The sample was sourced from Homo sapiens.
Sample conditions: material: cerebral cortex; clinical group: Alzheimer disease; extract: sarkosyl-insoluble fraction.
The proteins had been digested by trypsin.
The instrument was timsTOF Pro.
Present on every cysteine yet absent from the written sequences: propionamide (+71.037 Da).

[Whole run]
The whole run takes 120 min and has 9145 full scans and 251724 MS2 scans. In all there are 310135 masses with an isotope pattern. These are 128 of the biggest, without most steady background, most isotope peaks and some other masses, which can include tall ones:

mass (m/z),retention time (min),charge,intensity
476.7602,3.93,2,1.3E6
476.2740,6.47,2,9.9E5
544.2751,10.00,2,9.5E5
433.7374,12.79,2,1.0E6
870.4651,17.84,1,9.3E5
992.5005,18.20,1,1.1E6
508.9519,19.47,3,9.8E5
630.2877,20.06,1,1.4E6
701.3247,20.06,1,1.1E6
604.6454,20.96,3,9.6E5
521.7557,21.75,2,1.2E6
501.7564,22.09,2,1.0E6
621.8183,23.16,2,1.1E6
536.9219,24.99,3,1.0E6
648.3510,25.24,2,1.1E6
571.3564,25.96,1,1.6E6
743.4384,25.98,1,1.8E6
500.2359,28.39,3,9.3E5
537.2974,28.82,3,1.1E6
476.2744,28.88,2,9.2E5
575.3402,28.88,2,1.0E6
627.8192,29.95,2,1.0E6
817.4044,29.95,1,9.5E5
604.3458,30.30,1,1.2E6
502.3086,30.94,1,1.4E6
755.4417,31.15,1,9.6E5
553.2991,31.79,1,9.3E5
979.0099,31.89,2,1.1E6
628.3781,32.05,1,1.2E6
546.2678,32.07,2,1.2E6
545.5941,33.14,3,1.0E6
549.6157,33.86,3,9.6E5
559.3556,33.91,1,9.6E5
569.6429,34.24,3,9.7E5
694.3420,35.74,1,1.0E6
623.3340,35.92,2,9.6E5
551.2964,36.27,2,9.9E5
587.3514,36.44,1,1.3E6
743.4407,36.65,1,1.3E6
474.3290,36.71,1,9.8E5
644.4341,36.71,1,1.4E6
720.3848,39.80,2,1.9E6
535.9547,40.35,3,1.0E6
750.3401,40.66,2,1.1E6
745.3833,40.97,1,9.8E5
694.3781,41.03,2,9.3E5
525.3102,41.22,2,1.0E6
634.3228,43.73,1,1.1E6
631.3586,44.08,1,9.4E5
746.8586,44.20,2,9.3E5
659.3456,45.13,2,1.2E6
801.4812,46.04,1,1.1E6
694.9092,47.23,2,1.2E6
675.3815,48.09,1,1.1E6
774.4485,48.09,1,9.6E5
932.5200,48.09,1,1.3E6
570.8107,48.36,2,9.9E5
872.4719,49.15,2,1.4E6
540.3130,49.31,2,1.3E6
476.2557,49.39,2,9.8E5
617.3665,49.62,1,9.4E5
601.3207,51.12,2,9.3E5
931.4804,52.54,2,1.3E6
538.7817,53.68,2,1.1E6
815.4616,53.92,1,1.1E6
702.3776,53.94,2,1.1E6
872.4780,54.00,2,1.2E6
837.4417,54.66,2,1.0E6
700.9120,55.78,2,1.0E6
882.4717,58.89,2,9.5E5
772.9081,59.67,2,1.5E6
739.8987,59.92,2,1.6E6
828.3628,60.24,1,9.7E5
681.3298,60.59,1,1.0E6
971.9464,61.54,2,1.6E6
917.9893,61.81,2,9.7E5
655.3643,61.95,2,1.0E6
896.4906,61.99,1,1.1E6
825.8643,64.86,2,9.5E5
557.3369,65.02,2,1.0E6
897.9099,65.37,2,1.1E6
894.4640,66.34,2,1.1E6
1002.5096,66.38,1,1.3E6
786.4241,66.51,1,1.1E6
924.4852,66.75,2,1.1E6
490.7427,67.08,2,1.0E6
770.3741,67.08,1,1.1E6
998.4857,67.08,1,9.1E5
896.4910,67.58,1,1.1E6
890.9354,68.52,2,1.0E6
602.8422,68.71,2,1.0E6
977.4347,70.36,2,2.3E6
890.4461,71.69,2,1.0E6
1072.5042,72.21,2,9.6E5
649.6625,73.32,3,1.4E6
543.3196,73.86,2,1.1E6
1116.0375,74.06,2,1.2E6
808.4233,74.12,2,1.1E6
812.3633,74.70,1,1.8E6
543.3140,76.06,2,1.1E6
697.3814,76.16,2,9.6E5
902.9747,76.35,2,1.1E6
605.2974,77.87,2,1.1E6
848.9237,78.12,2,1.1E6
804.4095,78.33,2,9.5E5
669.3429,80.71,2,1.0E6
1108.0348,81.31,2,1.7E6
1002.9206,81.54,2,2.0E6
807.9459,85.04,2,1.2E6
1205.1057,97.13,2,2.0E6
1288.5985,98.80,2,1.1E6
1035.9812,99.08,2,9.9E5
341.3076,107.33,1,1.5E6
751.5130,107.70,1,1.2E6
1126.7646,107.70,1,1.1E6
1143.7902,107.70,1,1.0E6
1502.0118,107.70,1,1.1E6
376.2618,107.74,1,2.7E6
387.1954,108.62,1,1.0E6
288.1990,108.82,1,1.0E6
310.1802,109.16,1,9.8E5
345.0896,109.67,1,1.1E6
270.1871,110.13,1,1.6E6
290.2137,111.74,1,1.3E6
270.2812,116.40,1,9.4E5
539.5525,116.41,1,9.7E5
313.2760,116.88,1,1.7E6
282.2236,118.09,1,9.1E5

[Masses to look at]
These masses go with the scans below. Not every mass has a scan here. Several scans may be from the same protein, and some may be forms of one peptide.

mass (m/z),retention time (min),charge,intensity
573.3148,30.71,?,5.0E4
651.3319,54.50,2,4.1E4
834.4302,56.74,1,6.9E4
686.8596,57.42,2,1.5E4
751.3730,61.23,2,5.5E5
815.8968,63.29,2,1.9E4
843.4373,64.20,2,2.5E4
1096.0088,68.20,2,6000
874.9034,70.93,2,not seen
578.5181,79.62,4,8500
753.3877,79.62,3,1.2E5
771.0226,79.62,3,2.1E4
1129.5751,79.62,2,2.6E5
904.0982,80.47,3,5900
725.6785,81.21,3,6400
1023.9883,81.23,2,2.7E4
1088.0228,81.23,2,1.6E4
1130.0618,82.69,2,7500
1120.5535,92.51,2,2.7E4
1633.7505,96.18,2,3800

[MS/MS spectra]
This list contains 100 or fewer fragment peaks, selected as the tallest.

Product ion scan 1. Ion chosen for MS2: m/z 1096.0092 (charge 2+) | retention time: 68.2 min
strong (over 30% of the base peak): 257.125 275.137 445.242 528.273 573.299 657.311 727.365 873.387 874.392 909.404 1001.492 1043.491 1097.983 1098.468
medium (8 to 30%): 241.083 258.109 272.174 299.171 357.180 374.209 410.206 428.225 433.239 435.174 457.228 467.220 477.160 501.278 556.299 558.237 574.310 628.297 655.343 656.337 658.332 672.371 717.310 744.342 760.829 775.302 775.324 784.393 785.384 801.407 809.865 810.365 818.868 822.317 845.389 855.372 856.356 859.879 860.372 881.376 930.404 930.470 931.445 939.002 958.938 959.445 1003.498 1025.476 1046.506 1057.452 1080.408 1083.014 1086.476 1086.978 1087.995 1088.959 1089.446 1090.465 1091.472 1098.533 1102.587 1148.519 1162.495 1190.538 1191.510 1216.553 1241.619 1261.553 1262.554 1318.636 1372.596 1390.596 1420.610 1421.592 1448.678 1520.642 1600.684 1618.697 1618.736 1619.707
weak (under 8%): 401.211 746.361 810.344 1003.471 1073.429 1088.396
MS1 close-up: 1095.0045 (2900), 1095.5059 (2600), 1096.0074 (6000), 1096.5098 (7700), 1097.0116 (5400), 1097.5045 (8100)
Peak labels: y(2) at 275.137; y(3) at 374.209; y(4) at 445.242; y(5) at 573.299; y(6) at 672.371; y(7) at 801.407; y(8) at 930.470; y(9) at 1001.492; y(10) at 1148.519; y(12) at 1318.636; b(5) at 528.273; b(6) at 657.311; b(7) at 744.342; b(8) at 873.387; b(9) at 930.404; b(10) at 1043.491; b(11) at 1190.538; b(12) at 1261.553; b(13) at 1390.596; b(15) at 1618.697; y(2)-H2O at 257.125; y(2)-NH3 at 258.109; y(3)-NH3 at 357.180; y(6)-NH3 at 655.343; y(7)-NH3 at 784.393; b(8)-H2O at 855.372; b(10)-H2O at 1025.476; b(13)-H2O at 1372.596; b(15)-H2O at 1600.684; a(8) at 845.389; int VQA at 299.171; b(15) isotope at 1619.707
Leading candidate: VAEDLESEGLM(+15.99)AEEVQAVQQ, high
Source protein: Spectrin alpha chain, non-erythrocytic 1 (SPTAN1, Q13813)

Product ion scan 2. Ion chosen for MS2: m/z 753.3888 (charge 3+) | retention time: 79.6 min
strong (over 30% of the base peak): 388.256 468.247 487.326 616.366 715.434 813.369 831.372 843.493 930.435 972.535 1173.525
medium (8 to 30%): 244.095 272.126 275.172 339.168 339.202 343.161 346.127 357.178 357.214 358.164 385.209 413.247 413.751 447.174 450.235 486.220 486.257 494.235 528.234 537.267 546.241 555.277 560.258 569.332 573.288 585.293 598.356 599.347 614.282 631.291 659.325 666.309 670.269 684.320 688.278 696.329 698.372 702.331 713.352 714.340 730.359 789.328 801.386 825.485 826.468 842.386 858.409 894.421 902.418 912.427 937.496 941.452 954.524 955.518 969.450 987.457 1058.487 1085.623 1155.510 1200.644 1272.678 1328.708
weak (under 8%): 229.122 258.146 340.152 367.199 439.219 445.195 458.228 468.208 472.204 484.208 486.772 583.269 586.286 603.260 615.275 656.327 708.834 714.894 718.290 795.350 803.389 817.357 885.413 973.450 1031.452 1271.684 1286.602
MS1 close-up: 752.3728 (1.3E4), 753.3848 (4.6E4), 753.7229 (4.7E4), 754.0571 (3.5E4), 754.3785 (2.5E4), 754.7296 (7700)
Peak labels: y(2) at 275.172; y(3) at 388.256; y(4) at 487.326; y(5) at 616.366; y(6) at 715.434; y(7) at 843.493; y(8) at 972.535; y(8) 2+ at 486.772; y(9) at 1085.623; y(10) at 1200.644; y(11) at 1271.684; y(12) at 1328.708; b(3) at 272.126; b(4) at 385.209; b(5) at 486.257; b(6) at 573.288; b(7) at 702.331; b(8) at 831.372; b(9) at 930.435; b(10) at 987.457; b(12) at 1173.525; b(13) at 1286.602; y(2)-NH3 at 258.146; y(5)-H2O at 598.356; y(5)-NH3 at 599.347; y(7)-H2O at 825.485; y(7)-NH3 at 826.468; y(7)-H2O 2+ at 413.247; y(8)-H2O at 954.524; y(8)-NH3 at 955.518; b(4)-H2O at 367.199; b(5)-H2O at 468.247; b(6)-H2O at 555.277; b(7)-H2O at 684.320; b(8)-H2O at 813.369; b(9)-H2O at 912.427; b(10)-H2O at 969.450; b(12)-H2O at 1155.510; a(4) at 357.214; int GAD at 244.095; int EQV-H2O at 339.168; int EEV-H2O at 340.152; int VGAD at 343.161; int SEE at 346.127; int EQV at 357.178; int EEV at 358.164; int SEEV at 445.195; int TSEE at 447.174; int DLEQ at 486.220; y(11) isotope at 1272.678
Leading candidate: EAALTSEEVGADLEQVEVLQK, high
Source protein: Spectrin alpha chain, non-erythrocytic 1 (SPTAN1, Q13813)

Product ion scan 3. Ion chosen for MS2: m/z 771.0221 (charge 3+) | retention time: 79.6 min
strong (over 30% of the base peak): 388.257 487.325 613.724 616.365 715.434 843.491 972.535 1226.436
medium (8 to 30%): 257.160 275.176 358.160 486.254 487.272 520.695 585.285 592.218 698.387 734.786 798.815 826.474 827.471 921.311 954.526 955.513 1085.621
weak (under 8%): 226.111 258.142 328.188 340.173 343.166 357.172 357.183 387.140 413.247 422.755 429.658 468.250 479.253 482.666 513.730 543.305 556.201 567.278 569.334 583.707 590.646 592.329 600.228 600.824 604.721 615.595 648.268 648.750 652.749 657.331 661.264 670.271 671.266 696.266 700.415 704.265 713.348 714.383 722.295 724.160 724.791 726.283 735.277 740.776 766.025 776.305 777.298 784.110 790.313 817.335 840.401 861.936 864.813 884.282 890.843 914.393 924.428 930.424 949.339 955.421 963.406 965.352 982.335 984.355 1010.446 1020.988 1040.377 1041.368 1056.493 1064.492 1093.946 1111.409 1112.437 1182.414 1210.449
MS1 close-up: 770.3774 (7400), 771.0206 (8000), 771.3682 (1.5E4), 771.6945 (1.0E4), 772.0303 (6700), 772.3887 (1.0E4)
Compared with scan 2, the neutral mass is about 52.90 Da heavier. The peaks in common include that scan's y(2), y(3), y(4), y(5), y(6), y(7), y(8) and y(9). Shifted by that mass: that scan's b(8) to 884.282, b(10) to 1040.377, b(12) to 1226.436.
Peak labels: y(2) at 275.176; y(3) at 388.257; y(4) at 487.325; y(5) at 616.365; y(6) at 715.434; y(7) at 843.491; y(8) at 972.535; y(9) at 1085.621; y(9) 2+ at 543.305; y(10) 2+ at 600.824; y(13) 2+ at 714.383; b(8) at 884.282; b(10) at 1040.377; b(11) at 1111.409; b(12) at 1226.436; y(2)-H2O at 257.160; y(2)-NH3 at 258.142; y(7)-NH3 at 826.474; y(7)-H2O 2+ at 413.247; y(8)-H2O at 954.526; y(8)-NH3 at 955.513; b(9)-H2O at 965.352; int VEV at 328.188; int EEV at 358.160; y(7)-NH3 isotope at 827.471
Leading candidate: EAALTSEEVGADLEQVEVLQK and an iron(III) ion in place of three protons (+52.911 Da), position not fixed by the fragments, fairly high
Source protein: Spectrin alpha chain, non-erythrocytic 1 (SPTAN1, Q13813)

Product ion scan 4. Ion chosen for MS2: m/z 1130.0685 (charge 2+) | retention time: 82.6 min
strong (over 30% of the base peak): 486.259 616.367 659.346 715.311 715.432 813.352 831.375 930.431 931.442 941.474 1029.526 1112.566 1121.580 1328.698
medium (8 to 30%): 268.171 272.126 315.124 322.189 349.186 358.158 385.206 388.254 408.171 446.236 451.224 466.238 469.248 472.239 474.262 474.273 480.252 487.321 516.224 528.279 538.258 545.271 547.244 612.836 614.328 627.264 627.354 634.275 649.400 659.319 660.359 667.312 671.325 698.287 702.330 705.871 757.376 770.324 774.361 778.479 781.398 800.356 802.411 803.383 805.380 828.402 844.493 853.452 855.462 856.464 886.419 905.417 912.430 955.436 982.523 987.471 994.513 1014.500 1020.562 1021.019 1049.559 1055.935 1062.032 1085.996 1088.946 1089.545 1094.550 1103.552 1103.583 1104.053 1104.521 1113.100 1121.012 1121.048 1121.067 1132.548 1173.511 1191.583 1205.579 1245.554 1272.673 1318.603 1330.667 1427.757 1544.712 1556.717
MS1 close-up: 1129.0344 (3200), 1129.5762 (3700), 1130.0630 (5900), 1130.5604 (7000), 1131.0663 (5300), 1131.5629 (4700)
Peak labels: y(3) at 388.254; y(4) at 487.321; y(5) at 616.367; y(6) at 715.432; y(12) at 1328.698; y(13) at 1427.757; y(19) 2+ at 1029.526; b(3) at 272.126; b(4) at 385.206; b(5) at 486.259; b(7) at 702.330; b(8) at 831.375; b(9) at 930.431; b(10) at 987.471; b(12) at 1173.511; y(13)-NH3 2+ at 705.871; y(19)-NH3 2+ at 1021.019; b(8)-H2O at 813.352; b(9)-H2O at 912.430; precursor-NH3 2+ at 1121.067; int EEV at 358.158; b(9) isotope at 931.442
Leading candidate: EAALTSEEVGADLEQVEVLQK as its M+1 isotope, medium; alternatively EAALTSEEVGADLEQ(+0.98)VEVLQK, very low
The extra dalton could be deamidation or an isotope peak.
Source protein: Spectrin alpha chain, non-erythrocytic 1 (SPTAN1, Q13813)

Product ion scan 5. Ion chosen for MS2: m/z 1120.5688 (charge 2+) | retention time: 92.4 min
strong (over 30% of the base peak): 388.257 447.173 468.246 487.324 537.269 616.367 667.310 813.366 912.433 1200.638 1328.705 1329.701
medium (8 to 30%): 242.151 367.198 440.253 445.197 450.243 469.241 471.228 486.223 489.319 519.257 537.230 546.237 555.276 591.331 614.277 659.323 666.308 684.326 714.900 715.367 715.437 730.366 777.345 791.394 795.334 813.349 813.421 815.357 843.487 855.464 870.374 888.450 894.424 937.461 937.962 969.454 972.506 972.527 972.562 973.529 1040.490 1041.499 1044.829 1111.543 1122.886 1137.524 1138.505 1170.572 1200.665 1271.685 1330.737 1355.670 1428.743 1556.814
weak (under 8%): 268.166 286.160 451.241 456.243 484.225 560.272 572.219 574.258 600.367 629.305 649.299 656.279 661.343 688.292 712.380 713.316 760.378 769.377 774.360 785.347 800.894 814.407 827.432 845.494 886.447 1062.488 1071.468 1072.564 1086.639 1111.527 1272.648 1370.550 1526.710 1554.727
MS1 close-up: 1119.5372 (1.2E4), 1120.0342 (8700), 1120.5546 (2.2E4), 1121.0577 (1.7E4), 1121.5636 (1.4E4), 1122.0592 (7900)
Against scan 2, the neutral mass is about 18.02 Da lighter. Shared peaks include that scan's y(4), y(5), y(6), y(7), y(8), y(10), y(11) and y(12). Moved by the same mass: that scan's b(5) to 468.246, b(6) to 555.276, b(7) to 684.326, b(8) to 813.366, b(9) to 912.433.
Peak labels: y(3) at 388.257; y(4) at 487.324; y(5) at 616.367; y(6) at 715.437; y(7) at 843.487; y(8) at 972.527; y(10) at 1200.638; y(11) at 1271.685; y(12) at 1328.705; y(14) at 1556.814; b(4) at 367.198; b(5) at 468.246; b(6) at 555.276; b(7) at 684.326; b(8) at 813.366; b(9) at 912.433; b(10) at 969.454; b(11) at 1040.490; b(6)-H2O at 537.269; b(7)-H2O at 666.308; b(9)-H2O at 894.424; a(5) at 440.253; int LQ at 242.151; int TSEE at 447.173; int QVEV at 456.243; int DLEQ at 486.223; y(12) isotope at 1329.701
Leading candidate: (-18.01)-EAALTSEEVGADLEQVEVLQK, medium
Source protein: Spectrin alpha chain, non-erythrocytic 1 (SPTAN1, Q13813), if the peptide is right

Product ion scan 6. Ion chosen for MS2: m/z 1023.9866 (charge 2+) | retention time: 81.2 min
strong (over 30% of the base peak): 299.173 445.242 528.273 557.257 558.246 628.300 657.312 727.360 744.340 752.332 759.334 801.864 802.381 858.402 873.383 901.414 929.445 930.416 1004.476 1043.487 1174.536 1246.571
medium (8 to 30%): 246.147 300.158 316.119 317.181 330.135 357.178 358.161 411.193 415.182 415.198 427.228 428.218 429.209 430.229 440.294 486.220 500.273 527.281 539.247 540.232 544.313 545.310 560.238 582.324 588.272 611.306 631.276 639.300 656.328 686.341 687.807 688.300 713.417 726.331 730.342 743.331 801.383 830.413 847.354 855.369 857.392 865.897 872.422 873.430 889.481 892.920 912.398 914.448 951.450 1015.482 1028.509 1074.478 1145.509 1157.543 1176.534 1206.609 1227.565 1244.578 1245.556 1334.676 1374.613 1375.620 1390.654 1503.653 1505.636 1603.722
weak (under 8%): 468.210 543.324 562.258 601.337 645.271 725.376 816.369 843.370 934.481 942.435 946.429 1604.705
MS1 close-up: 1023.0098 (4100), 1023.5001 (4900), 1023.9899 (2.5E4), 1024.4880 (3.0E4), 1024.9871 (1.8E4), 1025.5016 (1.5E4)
Compared with scan 1, this peptide measures about 144.05 Da lighter. The peaks in common include scan 1's b(5), b(6), b(7), b(8), b(9) and b(10). Moved by the same mass: scan 1's y(10) to 1004.476 (y(9) here).
Peak labels: y(2) at 246.147; y(3) at 317.181; y(4) at 445.242; y(5) at 544.313; y(7) at 802.381; y(8) at 873.430; y(9) at 1004.476; y(13) at 1390.654; b(3) at 300.158; b(4) at 415.182; b(5) at 528.273; b(6) at 657.312; b(7) at 744.340; b(8) at 873.383; b(9) at 930.416; b(10) at 1043.487; b(11) at 1174.536; b(12) at 1245.556; b(13) at 1374.613; b(14) at 1503.653; y(3)-H2O at 299.173; y(4)-H2O at 427.228; y(4)-NH3 at 428.218; y(5)-NH3 at 527.281; y(6)-NH3 at 656.328; y(11)-NH3 at 1157.543; b(6)-H2O at 639.300; b(7)-H2O at 726.331; b(8)-H2O at 855.369; b(9)-H2O at 912.398; b(12)-H2O at 1227.565; a(5) at 500.273; precursor-NH3 2+ at 1015.482; int EVQ at 357.178; int EDL at 358.161; int EEVQ at 486.220; b(13) isotope at 1375.620
Leading candidate: VAEDLESEGLMAEEVQAVQ, high
Source protein: Spectrin alpha chain, non-erythrocytic 1 (SPTAN1, Q13813)

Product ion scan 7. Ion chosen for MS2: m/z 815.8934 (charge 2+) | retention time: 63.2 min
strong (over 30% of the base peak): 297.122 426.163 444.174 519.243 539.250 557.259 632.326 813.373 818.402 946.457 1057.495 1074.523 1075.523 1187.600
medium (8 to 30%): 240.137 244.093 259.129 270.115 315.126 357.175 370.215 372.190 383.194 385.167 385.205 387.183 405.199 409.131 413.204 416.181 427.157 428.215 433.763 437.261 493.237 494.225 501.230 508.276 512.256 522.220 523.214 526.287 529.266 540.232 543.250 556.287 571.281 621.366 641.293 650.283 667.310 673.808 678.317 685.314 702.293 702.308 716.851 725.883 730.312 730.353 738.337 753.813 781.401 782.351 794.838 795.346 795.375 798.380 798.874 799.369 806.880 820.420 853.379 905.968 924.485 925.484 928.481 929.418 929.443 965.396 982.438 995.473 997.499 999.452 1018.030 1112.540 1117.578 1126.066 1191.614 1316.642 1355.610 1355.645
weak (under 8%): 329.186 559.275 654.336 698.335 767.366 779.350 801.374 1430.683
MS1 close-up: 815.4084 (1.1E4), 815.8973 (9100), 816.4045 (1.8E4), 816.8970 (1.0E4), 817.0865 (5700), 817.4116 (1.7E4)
Peak labels: y(3) at 405.199; y(4) at 519.243; y(5) at 632.326; y(6) at 818.402; y(7) at 946.457; y(8) at 1074.523; y(9) at 1187.600; y(10) at 1316.642; y(11) at 1430.683; b(3) at 315.126; b(4) at 444.174; b(5) at 557.259; b(6) at 685.314; b(7) at 813.373; b(8) at 999.452; b(9) at 1112.540; b(11) at 1355.610; y(2)-NH3 at 259.129; y(3)-H2O at 387.183; y(4)-H2O at 501.230; y(6)-NH3 at 801.374; y(7)-NH3 at 929.443; y(8)-NH3 at 1057.495; b(3)-H2O at 297.122; b(4)-H2O at 426.163; b(5)-H2O at 539.250; b(5)-NH3 at 540.232; b(6)-H2O at 667.310; b(7)-H2O at 795.375; b(8)-NH3 at 982.438; a(4) at 416.181; precursor-H2O 2+ at 806.880; int NE at 244.093; int NEL at 357.175; int NEK at 372.190; int ANEL at 428.215; int LQQW at 556.287; y(8) isotope at 1075.523
Leading candidate: EANELQQWINEKE, high
Source protein: Spectrin alpha chain, non-erythrocytic 1 (SPTAN1, Q13813)

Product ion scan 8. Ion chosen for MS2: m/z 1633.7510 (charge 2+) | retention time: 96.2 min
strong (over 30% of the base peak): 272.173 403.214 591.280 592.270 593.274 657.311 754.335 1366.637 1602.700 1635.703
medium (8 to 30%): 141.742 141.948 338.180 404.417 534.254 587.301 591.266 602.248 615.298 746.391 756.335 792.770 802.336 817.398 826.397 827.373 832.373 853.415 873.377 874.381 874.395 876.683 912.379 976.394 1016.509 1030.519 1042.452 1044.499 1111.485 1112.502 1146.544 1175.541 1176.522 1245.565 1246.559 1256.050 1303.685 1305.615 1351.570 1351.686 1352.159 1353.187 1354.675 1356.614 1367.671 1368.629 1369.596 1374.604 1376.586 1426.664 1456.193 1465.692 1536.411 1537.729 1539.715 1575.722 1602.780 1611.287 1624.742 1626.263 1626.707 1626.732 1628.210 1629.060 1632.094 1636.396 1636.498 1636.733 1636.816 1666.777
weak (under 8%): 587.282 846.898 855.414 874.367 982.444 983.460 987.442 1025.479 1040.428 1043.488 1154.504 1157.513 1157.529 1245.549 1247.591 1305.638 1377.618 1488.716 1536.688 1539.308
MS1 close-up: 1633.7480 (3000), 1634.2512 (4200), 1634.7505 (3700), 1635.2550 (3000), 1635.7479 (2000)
Relative to scan 6, the neutral mass is about 1219.53 Da heavier. The peaks in common include that scan's b(6), b(8), b(10), b(12) and b(13). Moved by the same mass: scan 6's y(2) to 1465.692 (y(12) here).
Peak labels: y(2) at 272.173; y(3) at 403.214; y(4) at 534.254; y(5) at 591.280; y(6) at 754.335; y(7) at 853.415; y(8) at 982.444; y(11) at 1366.637; y(12) at 1465.692; y(19) 2+ at 1112.502; y(23) 2+ at 1305.615; y(25) 2+ at 1426.664; b(6) at 657.311; b(8) at 873.377; b(10) at 1043.488; b(12) at 1245.565; b(13) at 1374.604; b(15) at 1602.700; y(27)-H2O 2+ at 1539.715; y(28)-NH3 2+ at 1575.722; b(9)-H2O at 912.379; b(10)-H2O at 1025.479; b(13)-H2O at 1356.614; precursor-H2O 2+ at 1624.742
Leading candidate: VAEDLESEGLMAEEVQAVQQQEVYGMMPR, high
Source protein: Spectrin alpha chain, non-erythrocytic 1 (SPTAN1, Q13813)

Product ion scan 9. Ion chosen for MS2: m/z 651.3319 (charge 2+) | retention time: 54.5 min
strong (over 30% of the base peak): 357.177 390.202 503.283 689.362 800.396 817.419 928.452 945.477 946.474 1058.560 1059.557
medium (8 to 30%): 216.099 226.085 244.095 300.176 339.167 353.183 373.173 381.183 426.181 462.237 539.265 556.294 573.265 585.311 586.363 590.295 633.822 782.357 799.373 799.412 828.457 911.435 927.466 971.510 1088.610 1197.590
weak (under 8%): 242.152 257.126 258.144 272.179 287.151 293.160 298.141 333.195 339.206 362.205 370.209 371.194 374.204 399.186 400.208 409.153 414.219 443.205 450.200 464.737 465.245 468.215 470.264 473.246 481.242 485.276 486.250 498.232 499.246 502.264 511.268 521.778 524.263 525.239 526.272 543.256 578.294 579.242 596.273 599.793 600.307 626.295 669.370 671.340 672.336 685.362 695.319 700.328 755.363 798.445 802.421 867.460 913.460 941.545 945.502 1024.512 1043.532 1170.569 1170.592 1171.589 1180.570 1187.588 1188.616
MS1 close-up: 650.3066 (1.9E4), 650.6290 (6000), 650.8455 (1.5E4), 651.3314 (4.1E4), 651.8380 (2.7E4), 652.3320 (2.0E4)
Peak labels: y(3) at 390.202; y(4) at 503.283; y(5) at 689.362; y(6) at 817.419; y(7) at 945.477; y(7) 2+ at 473.246; y(8) at 1058.560; b(2) at 244.095; b(3) at 357.177; b(6) at 799.373; y(2)-H2O at 258.144; y(3)-NH3 at 373.173; y(4)-H2O at 485.276; y(4)-NH3 at 486.250; y(5)-NH3 at 672.336; y(6)-H2O at 799.412; y(6)-NH3 at 800.396; y(6)-H2O 2+ at 400.208; y(7)-H2O at 927.466; y(7)-NH3 at 928.452; y(9)-NH3 at 1170.569; b(2)-H2O at 226.085; b(3)-H2O at 339.167; b(4)-NH3 at 468.215; b(5)-NH3 at 596.273; b(6)-NH3 at 782.357; a(2) at 216.099; int LQ at 242.152; int QQ at 257.126; int ELQ-H2O at 353.183; int LQQ at 370.209; int ELQ at 371.194; int QQW at 443.205; int WINE at 543.256; y(8) isotope at 1059.557
Leading candidate: NELQQWINEK, high
Source protein: Spectrin alpha chain, non-erythrocytic 1 (SPTAN1, Q13813)

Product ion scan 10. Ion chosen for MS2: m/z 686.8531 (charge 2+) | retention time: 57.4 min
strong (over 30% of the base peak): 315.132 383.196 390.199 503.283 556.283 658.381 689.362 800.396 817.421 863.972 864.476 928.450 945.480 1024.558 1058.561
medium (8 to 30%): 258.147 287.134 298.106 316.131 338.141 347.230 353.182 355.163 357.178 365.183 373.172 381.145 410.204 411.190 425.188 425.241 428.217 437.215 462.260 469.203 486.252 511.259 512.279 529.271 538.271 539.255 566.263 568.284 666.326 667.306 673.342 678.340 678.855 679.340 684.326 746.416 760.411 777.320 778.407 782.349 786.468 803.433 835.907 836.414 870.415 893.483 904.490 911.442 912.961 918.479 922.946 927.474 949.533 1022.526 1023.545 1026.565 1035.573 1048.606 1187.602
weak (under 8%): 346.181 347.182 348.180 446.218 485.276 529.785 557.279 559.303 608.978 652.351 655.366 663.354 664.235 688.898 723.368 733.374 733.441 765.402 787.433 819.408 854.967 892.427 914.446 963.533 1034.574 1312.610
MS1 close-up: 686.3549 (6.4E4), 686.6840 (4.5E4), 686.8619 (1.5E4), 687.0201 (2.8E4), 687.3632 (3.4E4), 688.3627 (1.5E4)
Compared with scan 9, this peptide measures about 71.04 Da heavier. Shared peaks include that scan's y(3), y(4), y(5), y(6), y(7) and y(8). Shifted by that mass: scan 9's b(2) to 315.132 (b(3) here), b(3) to 428.217 (b(4) here), b(6) to 870.415 (b(7) here).
Peak labels: y(3) at 390.199; y(4) at 503.283; y(5) at 689.362; y(6) at 817.421; y(7) at 945.480; y(8) at 1058.561; y(8) 2+ at 529.785; y(9) at 1187.602; b(3) at 315.132; b(4) at 428.217; b(5) at 556.283; b(6) at 684.326; b(7) at 870.415; y(2)-H2O at 258.147; y(3)-NH3 at 373.172; y(4)-H2O at 485.276; y(4)-NH3 at 486.252; y(6)-NH3 at 800.396; y(7)-H2O at 927.474; y(7)-NH3 at 928.450; b(3)-NH3 at 298.106; b(4)-H2O at 410.204; b(4)-NH3 at 411.190; b(5)-H2O at 538.271; b(5)-NH3 at 539.255; b(6)-H2O at 666.326; b(6)-NH3 at 667.306; a(3) at 287.134; precursor-NH3 2+ at 678.340; int NEL at 357.178
Leading candidate: ANELQQWINEK, high
Source protein: Spectrin alpha chain, non-erythrocytic 1 (SPTAN1, Q13813)

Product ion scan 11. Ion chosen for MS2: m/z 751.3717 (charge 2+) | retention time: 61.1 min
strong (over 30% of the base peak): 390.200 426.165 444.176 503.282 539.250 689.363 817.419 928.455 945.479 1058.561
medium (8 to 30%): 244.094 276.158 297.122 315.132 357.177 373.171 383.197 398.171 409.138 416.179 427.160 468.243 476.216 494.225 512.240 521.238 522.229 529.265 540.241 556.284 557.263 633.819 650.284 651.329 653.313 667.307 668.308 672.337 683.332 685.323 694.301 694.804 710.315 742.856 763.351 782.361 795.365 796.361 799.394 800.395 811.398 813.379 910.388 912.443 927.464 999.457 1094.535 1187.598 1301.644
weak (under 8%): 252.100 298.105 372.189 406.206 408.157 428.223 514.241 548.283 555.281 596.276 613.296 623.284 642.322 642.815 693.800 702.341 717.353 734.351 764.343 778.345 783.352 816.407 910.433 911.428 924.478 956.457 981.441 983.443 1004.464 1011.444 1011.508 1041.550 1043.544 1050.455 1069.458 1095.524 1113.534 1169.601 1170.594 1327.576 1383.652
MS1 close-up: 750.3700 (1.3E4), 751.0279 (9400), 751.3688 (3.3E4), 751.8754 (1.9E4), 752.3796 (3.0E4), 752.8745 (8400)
Compared with scan 10, this peptide measures about 129.04 Da heavier. Shared peaks include that scan's y(3), y(4), y(5), y(6), y(7), y(8) and y(9). Moved by the same mass: that scan's b(3) to 444.176 (b(4) here), b(4) to 557.263 (b(5) here), b(5) to 685.323 (b(6) here), b(6) to 813.379 (b(7) here), b(7) to 999.457 (b(8) here).
Peak labels: y(2) at 276.158; y(3) at 390.200; y(4) at 503.282; y(5) at 689.363; y(6) at 817.419; y(7) at 945.479; y(8) at 1058.561; y(9) at 1187.598; y(10) at 1301.644; y(10) 2+ at 651.329; b(3) at 315.132; b(4) at 444.176; b(5) at 557.263; b(6) at 685.323; b(7) at 813.379; b(8) at 999.457; y(3)-H2O at 372.189; y(3)-NH3 at 373.171; y(5)-NH3 at 672.337; y(6)-NH3 at 800.395; y(7)-H2O at 927.464; y(7)-NH3 at 928.455; y(8)-NH3 at 1041.550; y(9)-H2O at 1169.601; y(9)-NH3 at 1170.594; y(10)-H2O 2+ at 642.322; y(10)-NH3 2+ at 642.815; b(3)-H2O at 297.122; b(3)-NH3 at 298.105; b(4)-H2O at 426.165; b(5)-H2O at 539.250; b(6)-H2O at 667.307; b(7)-H2O at 795.365; b(7)-NH3 at 796.361; b(8)-H2O at 981.441; b(9)-H2O at 1094.535; b(9)-NH3 at 1095.524; a(4) at 416.179; a(5) at 529.265; precursor-NH3 2+ at 742.856; int NE at 244.094; int NEL at 357.177
Leading candidate: EANELQQWINEK, high
Source protein: Spectrin alpha chain, non-erythrocytic 1 (SPTAN1, Q13813)

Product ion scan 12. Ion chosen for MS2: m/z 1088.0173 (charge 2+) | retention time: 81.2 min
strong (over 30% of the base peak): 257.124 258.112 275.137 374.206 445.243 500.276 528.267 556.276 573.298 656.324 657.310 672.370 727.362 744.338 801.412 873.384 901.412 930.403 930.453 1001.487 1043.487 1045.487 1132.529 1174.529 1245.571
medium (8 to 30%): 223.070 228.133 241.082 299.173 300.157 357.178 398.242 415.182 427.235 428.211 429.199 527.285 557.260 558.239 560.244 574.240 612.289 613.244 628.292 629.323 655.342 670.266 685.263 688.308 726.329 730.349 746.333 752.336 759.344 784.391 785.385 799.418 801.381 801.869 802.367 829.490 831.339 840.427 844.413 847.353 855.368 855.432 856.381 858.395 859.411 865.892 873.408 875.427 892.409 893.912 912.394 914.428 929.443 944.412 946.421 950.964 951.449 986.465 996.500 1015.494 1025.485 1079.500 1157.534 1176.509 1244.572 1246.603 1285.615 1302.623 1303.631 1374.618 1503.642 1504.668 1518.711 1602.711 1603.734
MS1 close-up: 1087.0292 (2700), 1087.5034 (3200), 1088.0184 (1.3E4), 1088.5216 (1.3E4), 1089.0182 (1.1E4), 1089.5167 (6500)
Relative to scan 1, the neutral mass is about 15.98 Da lighter. Shared peaks include scan 1's y(2), y(3), y(4), y(5), y(6), y(7), y(8) and y(9). Shifted by that mass: that scan's b(11) to 1174.529, b(12) to 1245.571, b(13) to 1374.618, b(15) to 1602.711, y(10) to 1132.529.
Peak labels: y(2) at 275.137; y(3) at 374.206; y(4) at 445.243; y(5) at 573.298; y(6) at 672.370; y(7) at 801.412; y(8) at 930.453; y(9) at 1001.487; y(10) at 1132.529; y(12) at 1302.623; y(14) at 1518.711; b(3) at 300.157; b(4) at 415.182; b(5) at 528.267; b(6) at 657.310; b(7) at 744.338; b(8) at 873.384; b(9) at 930.403; b(10) at 1043.487; b(11) at 1174.529; b(12) at 1245.571; b(13) at 1374.618; b(14) at 1503.642; b(15) at 1602.711; y(2)-H2O at 257.124; y(2)-NH3 at 258.112; y(3)-NH3 at 357.178; y(4)-NH3 at 428.211; y(5)-NH3 at 556.276; y(6)-NH3 at 655.342; y(7)-NH3 at 784.391; y(12)-NH3 at 1285.615; b(7)-H2O at 726.329; b(8)-H2O at 855.368; b(9)-H2O at 912.394; b(10)-H2O at 1025.485; a(10) at 1015.494; precursor-NH3 2+ at 1079.500; int VQ at 228.133; int VQA at 299.173; int VQAV at 398.242; int AEDL at 429.199; y(12) isotope at 1303.631
Leading candidate: VAEDLESEGLMAEEVQAVQQ, high
Source protein: Spectrin alpha chain, non-erythrocytic 1 (SPTAN1, Q13813)

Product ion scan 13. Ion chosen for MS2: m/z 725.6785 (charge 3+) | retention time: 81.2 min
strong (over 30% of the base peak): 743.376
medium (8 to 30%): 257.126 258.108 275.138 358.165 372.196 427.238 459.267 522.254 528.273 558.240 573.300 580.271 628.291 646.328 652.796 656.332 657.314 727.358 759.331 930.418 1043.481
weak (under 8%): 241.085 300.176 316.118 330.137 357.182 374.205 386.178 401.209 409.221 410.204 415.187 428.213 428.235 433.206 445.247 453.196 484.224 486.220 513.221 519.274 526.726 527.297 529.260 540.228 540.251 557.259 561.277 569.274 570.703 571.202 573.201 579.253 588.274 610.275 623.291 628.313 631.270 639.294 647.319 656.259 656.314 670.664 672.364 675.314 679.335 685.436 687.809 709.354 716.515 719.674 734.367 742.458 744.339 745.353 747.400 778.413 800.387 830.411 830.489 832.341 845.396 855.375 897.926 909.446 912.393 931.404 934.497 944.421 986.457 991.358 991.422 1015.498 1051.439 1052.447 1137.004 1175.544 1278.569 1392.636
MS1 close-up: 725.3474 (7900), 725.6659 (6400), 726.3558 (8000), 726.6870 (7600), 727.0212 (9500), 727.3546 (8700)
The same neutral mass as scan 12, at another charge and at about the same time. Recurring here: that scan's b(7), b(9), b(10), y(2), y(3), y(4), y(5) and y(6).
Peak labels: y(2) at 275.138; y(3) at 374.205; y(4) at 445.247; y(5) at 573.300; y(6) at 672.364; b(4) at 415.187; b(5) at 528.273; b(6) at 657.314; b(7) at 744.339; b(9) at 930.418; b(10) at 1043.481; y(2)-H2O at 257.126; y(2)-NH3 at 258.108; y(3)-NH3 at 357.182; y(4)-NH3 at 428.213; b(6)-H2O at 639.294; b(8)-H2O at 855.375; b(9)-H2O at 912.393; a(10) at 1015.498; precursor-H2O 3+ at 719.674; int AED at 316.118; int EDL at 358.165; int EEVQ at 486.220
Leading candidate: VAEDLESEGLMAEEVQAVQQ, high
Source protein: Spectrin alpha chain, non-erythrocytic 1 (SPTAN1, Q13813)

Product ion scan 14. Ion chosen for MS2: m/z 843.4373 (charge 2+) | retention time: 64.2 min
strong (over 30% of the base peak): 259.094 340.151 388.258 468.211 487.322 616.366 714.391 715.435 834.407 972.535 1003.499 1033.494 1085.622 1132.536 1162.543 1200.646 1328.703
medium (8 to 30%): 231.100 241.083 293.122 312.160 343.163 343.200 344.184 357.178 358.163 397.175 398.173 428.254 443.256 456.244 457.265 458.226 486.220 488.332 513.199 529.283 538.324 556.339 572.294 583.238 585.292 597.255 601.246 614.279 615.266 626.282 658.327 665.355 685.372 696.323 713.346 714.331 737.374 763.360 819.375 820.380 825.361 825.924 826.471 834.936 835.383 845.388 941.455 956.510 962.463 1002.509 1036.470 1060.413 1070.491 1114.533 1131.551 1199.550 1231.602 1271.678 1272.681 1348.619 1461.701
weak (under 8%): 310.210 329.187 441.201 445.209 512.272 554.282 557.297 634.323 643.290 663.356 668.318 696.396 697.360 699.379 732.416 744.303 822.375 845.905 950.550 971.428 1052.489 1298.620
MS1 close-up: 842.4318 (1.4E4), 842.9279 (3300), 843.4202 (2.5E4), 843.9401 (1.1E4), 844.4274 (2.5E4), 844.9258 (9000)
Relative to scan 2, this peptide measures about 572.28 Da lighter. Recurring here: that scan's y(4), y(5), y(6), y(8), y(9), y(10), y(11) and y(12). Shifted by that mass: scan 2's b(8) to 259.094 (b(2) here), b(12) to 601.246 (b(6) here), b(13) to 714.331 (b(7) here).
Peak labels: y(3) at 388.258; y(4) at 487.322; y(5) at 616.366; y(6) at 715.435; y(8) at 972.535; y(9) at 1085.622; y(10) at 1200.646; y(11) at 1271.678; y(12) at 1328.703; y(13) 2+ at 714.391; b(2) at 259.094; b(3) at 358.163; b(5) at 486.220; b(6) at 601.246; b(7) at 714.331; b(9) at 971.428; b(10) at 1070.491; b(11) at 1199.550; b(12) at 1298.620; y(7)-NH3 at 826.471; b(2)-H2O at 241.083; b(3)-H2O at 340.151; b(4)-H2O at 397.175; b(5)-H2O at 468.211; b(6)-H2O at 583.238; b(7)-H2O at 696.323; b(8)-H2O at 825.361; b(10)-H2O at 1052.489; a(2) at 231.100; a(5) at 458.226; int VGAD at 343.163; int EQV at 357.178; int QVEV at 456.244; y(11) isotope at 1272.681
Leading candidate: EEVGADLEQVEVLQK, high
Source protein: Spectrin alpha chain, non-erythrocytic 1 (SPTAN1, Q13813)

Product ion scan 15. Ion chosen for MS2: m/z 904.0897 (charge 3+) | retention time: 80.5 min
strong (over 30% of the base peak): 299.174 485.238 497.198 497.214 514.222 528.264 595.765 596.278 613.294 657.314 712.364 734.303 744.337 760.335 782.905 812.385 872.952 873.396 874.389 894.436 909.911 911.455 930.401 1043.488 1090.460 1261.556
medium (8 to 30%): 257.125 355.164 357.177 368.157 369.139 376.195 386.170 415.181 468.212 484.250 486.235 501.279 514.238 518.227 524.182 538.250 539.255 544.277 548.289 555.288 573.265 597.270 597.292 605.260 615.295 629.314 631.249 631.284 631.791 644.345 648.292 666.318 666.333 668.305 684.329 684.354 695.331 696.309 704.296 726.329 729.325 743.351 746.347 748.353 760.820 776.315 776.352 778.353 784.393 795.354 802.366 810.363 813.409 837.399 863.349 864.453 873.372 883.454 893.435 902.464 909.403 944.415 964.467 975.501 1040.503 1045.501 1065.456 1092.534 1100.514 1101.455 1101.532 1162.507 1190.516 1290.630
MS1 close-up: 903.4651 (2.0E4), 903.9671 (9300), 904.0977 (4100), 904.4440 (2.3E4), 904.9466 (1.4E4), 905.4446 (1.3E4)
Against scan 1, the neutral mass is about 519.24 Da heavier. The peaks in common include scan 1's b(5), b(6), b(7), b(8), b(9), b(10), b(11) and b(12). Shifted by that mass: scan 1's y(3) to 893.435 (y(7) here), y(4) to 964.467 (y(8) here), y(5) to 1092.534 (y(9) here).
Peak labels: y(4) at 538.250; y(7) at 893.435; y(8) at 964.467; y(9) at 1092.534; b(4) at 415.181; b(5) at 528.264; b(6) at 657.314; b(7) at 744.337; b(8) at 873.372; b(9) at 930.401; b(10) at 1043.488; b(11) at 1190.516; b(12) at 1261.556; y(5)-H2O at 648.292; y(6)-H2O at 776.352; b(7)-H2O at 726.329; a(6) at 629.314
Leading candidate: VAEDLESEGLM(+15.99)AEEVQAVQQQEVY, high
Source protein: Spectrin alpha chain, non-erythrocytic 1 (SPTAN1, Q13813)

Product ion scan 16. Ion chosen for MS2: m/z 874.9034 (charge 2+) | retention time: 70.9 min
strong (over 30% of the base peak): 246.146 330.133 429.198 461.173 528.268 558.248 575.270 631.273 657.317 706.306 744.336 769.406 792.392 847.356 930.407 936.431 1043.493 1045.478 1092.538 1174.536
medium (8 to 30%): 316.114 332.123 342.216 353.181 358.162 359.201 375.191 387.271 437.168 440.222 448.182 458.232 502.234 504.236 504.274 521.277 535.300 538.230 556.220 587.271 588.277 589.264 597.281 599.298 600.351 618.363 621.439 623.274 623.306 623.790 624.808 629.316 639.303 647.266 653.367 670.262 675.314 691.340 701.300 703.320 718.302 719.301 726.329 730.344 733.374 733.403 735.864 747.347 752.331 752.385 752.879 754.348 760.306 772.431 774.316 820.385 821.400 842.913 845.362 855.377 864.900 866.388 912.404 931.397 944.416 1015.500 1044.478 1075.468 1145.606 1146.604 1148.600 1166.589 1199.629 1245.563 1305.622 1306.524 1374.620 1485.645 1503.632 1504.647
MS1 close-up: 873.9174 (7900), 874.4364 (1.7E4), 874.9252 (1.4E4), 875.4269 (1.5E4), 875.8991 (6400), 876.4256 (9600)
Compared with scan 6, this peptide measures about 298.17 Da lighter. Recurring here: scan 6's b(7), b(9), b(10), b(11), b(12), b(13), b(14) and y(2). Shifted by that mass: scan 6's y(8) to 575.270 (y(5) here), y(9) to 706.306 (y(6) here).
Peak labels: y(2) at 246.146; y(3) at 375.191; y(4) at 504.236; y(5) at 575.270; y(6) at 706.306; b(5) at 528.268; b(6) at 657.317; b(7) at 744.336; b(9) at 930.407; b(10) at 1043.493; b(11) at 1174.536; b(12) at 1245.563; b(13) at 1374.620; b(14) at 1503.632; y(3)-NH3 at 358.162; y(5)-NH3 at 558.248; y(10)-NH3 at 1075.468; b(6)-H2O at 639.303; b(7)-H2O at 726.329; b(8)-H2O at 855.377; b(9)-H2O at 912.404; b(14)-H2O at 1485.645; a(6) at 629.316; a(10) at 1015.500; precursor-NH3 2+ at 866.388; int AED at 316.114; int AEE at 330.133; int AEDL at 429.198; int MAEE at 461.173; b(14) isotope at 1504.647
Leading candidate: VAEDLESEGLMAEEVQ, high
Source protein: Spectrin alpha chain, non-erythrocytic 1 (SPTAN1, Q13813)

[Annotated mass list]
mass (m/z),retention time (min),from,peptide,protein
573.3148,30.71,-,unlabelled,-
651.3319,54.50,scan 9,NELQQWINEK,SPTAN1
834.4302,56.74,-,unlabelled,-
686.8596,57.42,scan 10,ANELQQWINEK,SPTAN1
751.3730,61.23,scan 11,EANELQQWINEK,SPTAN1
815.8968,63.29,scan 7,EANELQQWINEKE,SPTAN1
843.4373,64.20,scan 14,EEVGADLEQVEVLQK,SPTAN1
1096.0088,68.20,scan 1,VAEDLESEGLM(+15.99)AEEVQAVQQ,SPTAN1
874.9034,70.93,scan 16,VAEDLESEGLMAEEVQ,SPTAN1
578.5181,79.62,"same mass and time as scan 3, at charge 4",EAALTSEEVGADLEQVEVLQK with an iron(III) ion in place of three protons (+52.911 Da); the site is not settled,SPTAN1
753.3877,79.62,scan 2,EAALTSEEVGADLEQVEVLQK,SPTAN1
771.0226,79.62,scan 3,"EAALTSEEVGADLEQVEVLQK and an iron(III) ion in place of three protons (+52.911 Da), position not fixed by the fragments",SPTAN1
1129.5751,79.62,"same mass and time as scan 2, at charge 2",EAALTSEEVGADLEQVEVLQK,SPTAN1
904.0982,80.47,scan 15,VAEDLESEGLM(+15.99)AEEVQAVQQQEVY,SPTAN1
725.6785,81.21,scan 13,VAEDLESEGLMAEEVQAVQQ,SPTAN1
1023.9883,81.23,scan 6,VAEDLESEGLMAEEVQAVQ,SPTAN1
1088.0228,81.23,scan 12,VAEDLESEGLMAEEVQAVQQ,SPTAN1
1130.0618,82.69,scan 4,EAALTSEEVGADLEQVEVLQK as its M+1 isotope (uncertain),SPTAN1
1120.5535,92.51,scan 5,(-18.01)-EAALTSEEVGADLEQVEVLQK (uncertain),"SPTAN1, if the peptide is right"
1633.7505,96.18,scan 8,VAEDLESEGLMAEEVQAVQQQEVYGMMPR,SPTAN1

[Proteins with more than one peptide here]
- Scans 1, 2, 3, 4, 6, 7, 8, 9, 10, 11, 12, 13, 14, 15 and 16: 11 peptides of Spectrin alpha chain, non-erythrocytic 1 (SPTAN1, Q13813). These scans cover residues 1099-1131 and 1153-1181 of its 2472 residues. Scan 5 may belong here too.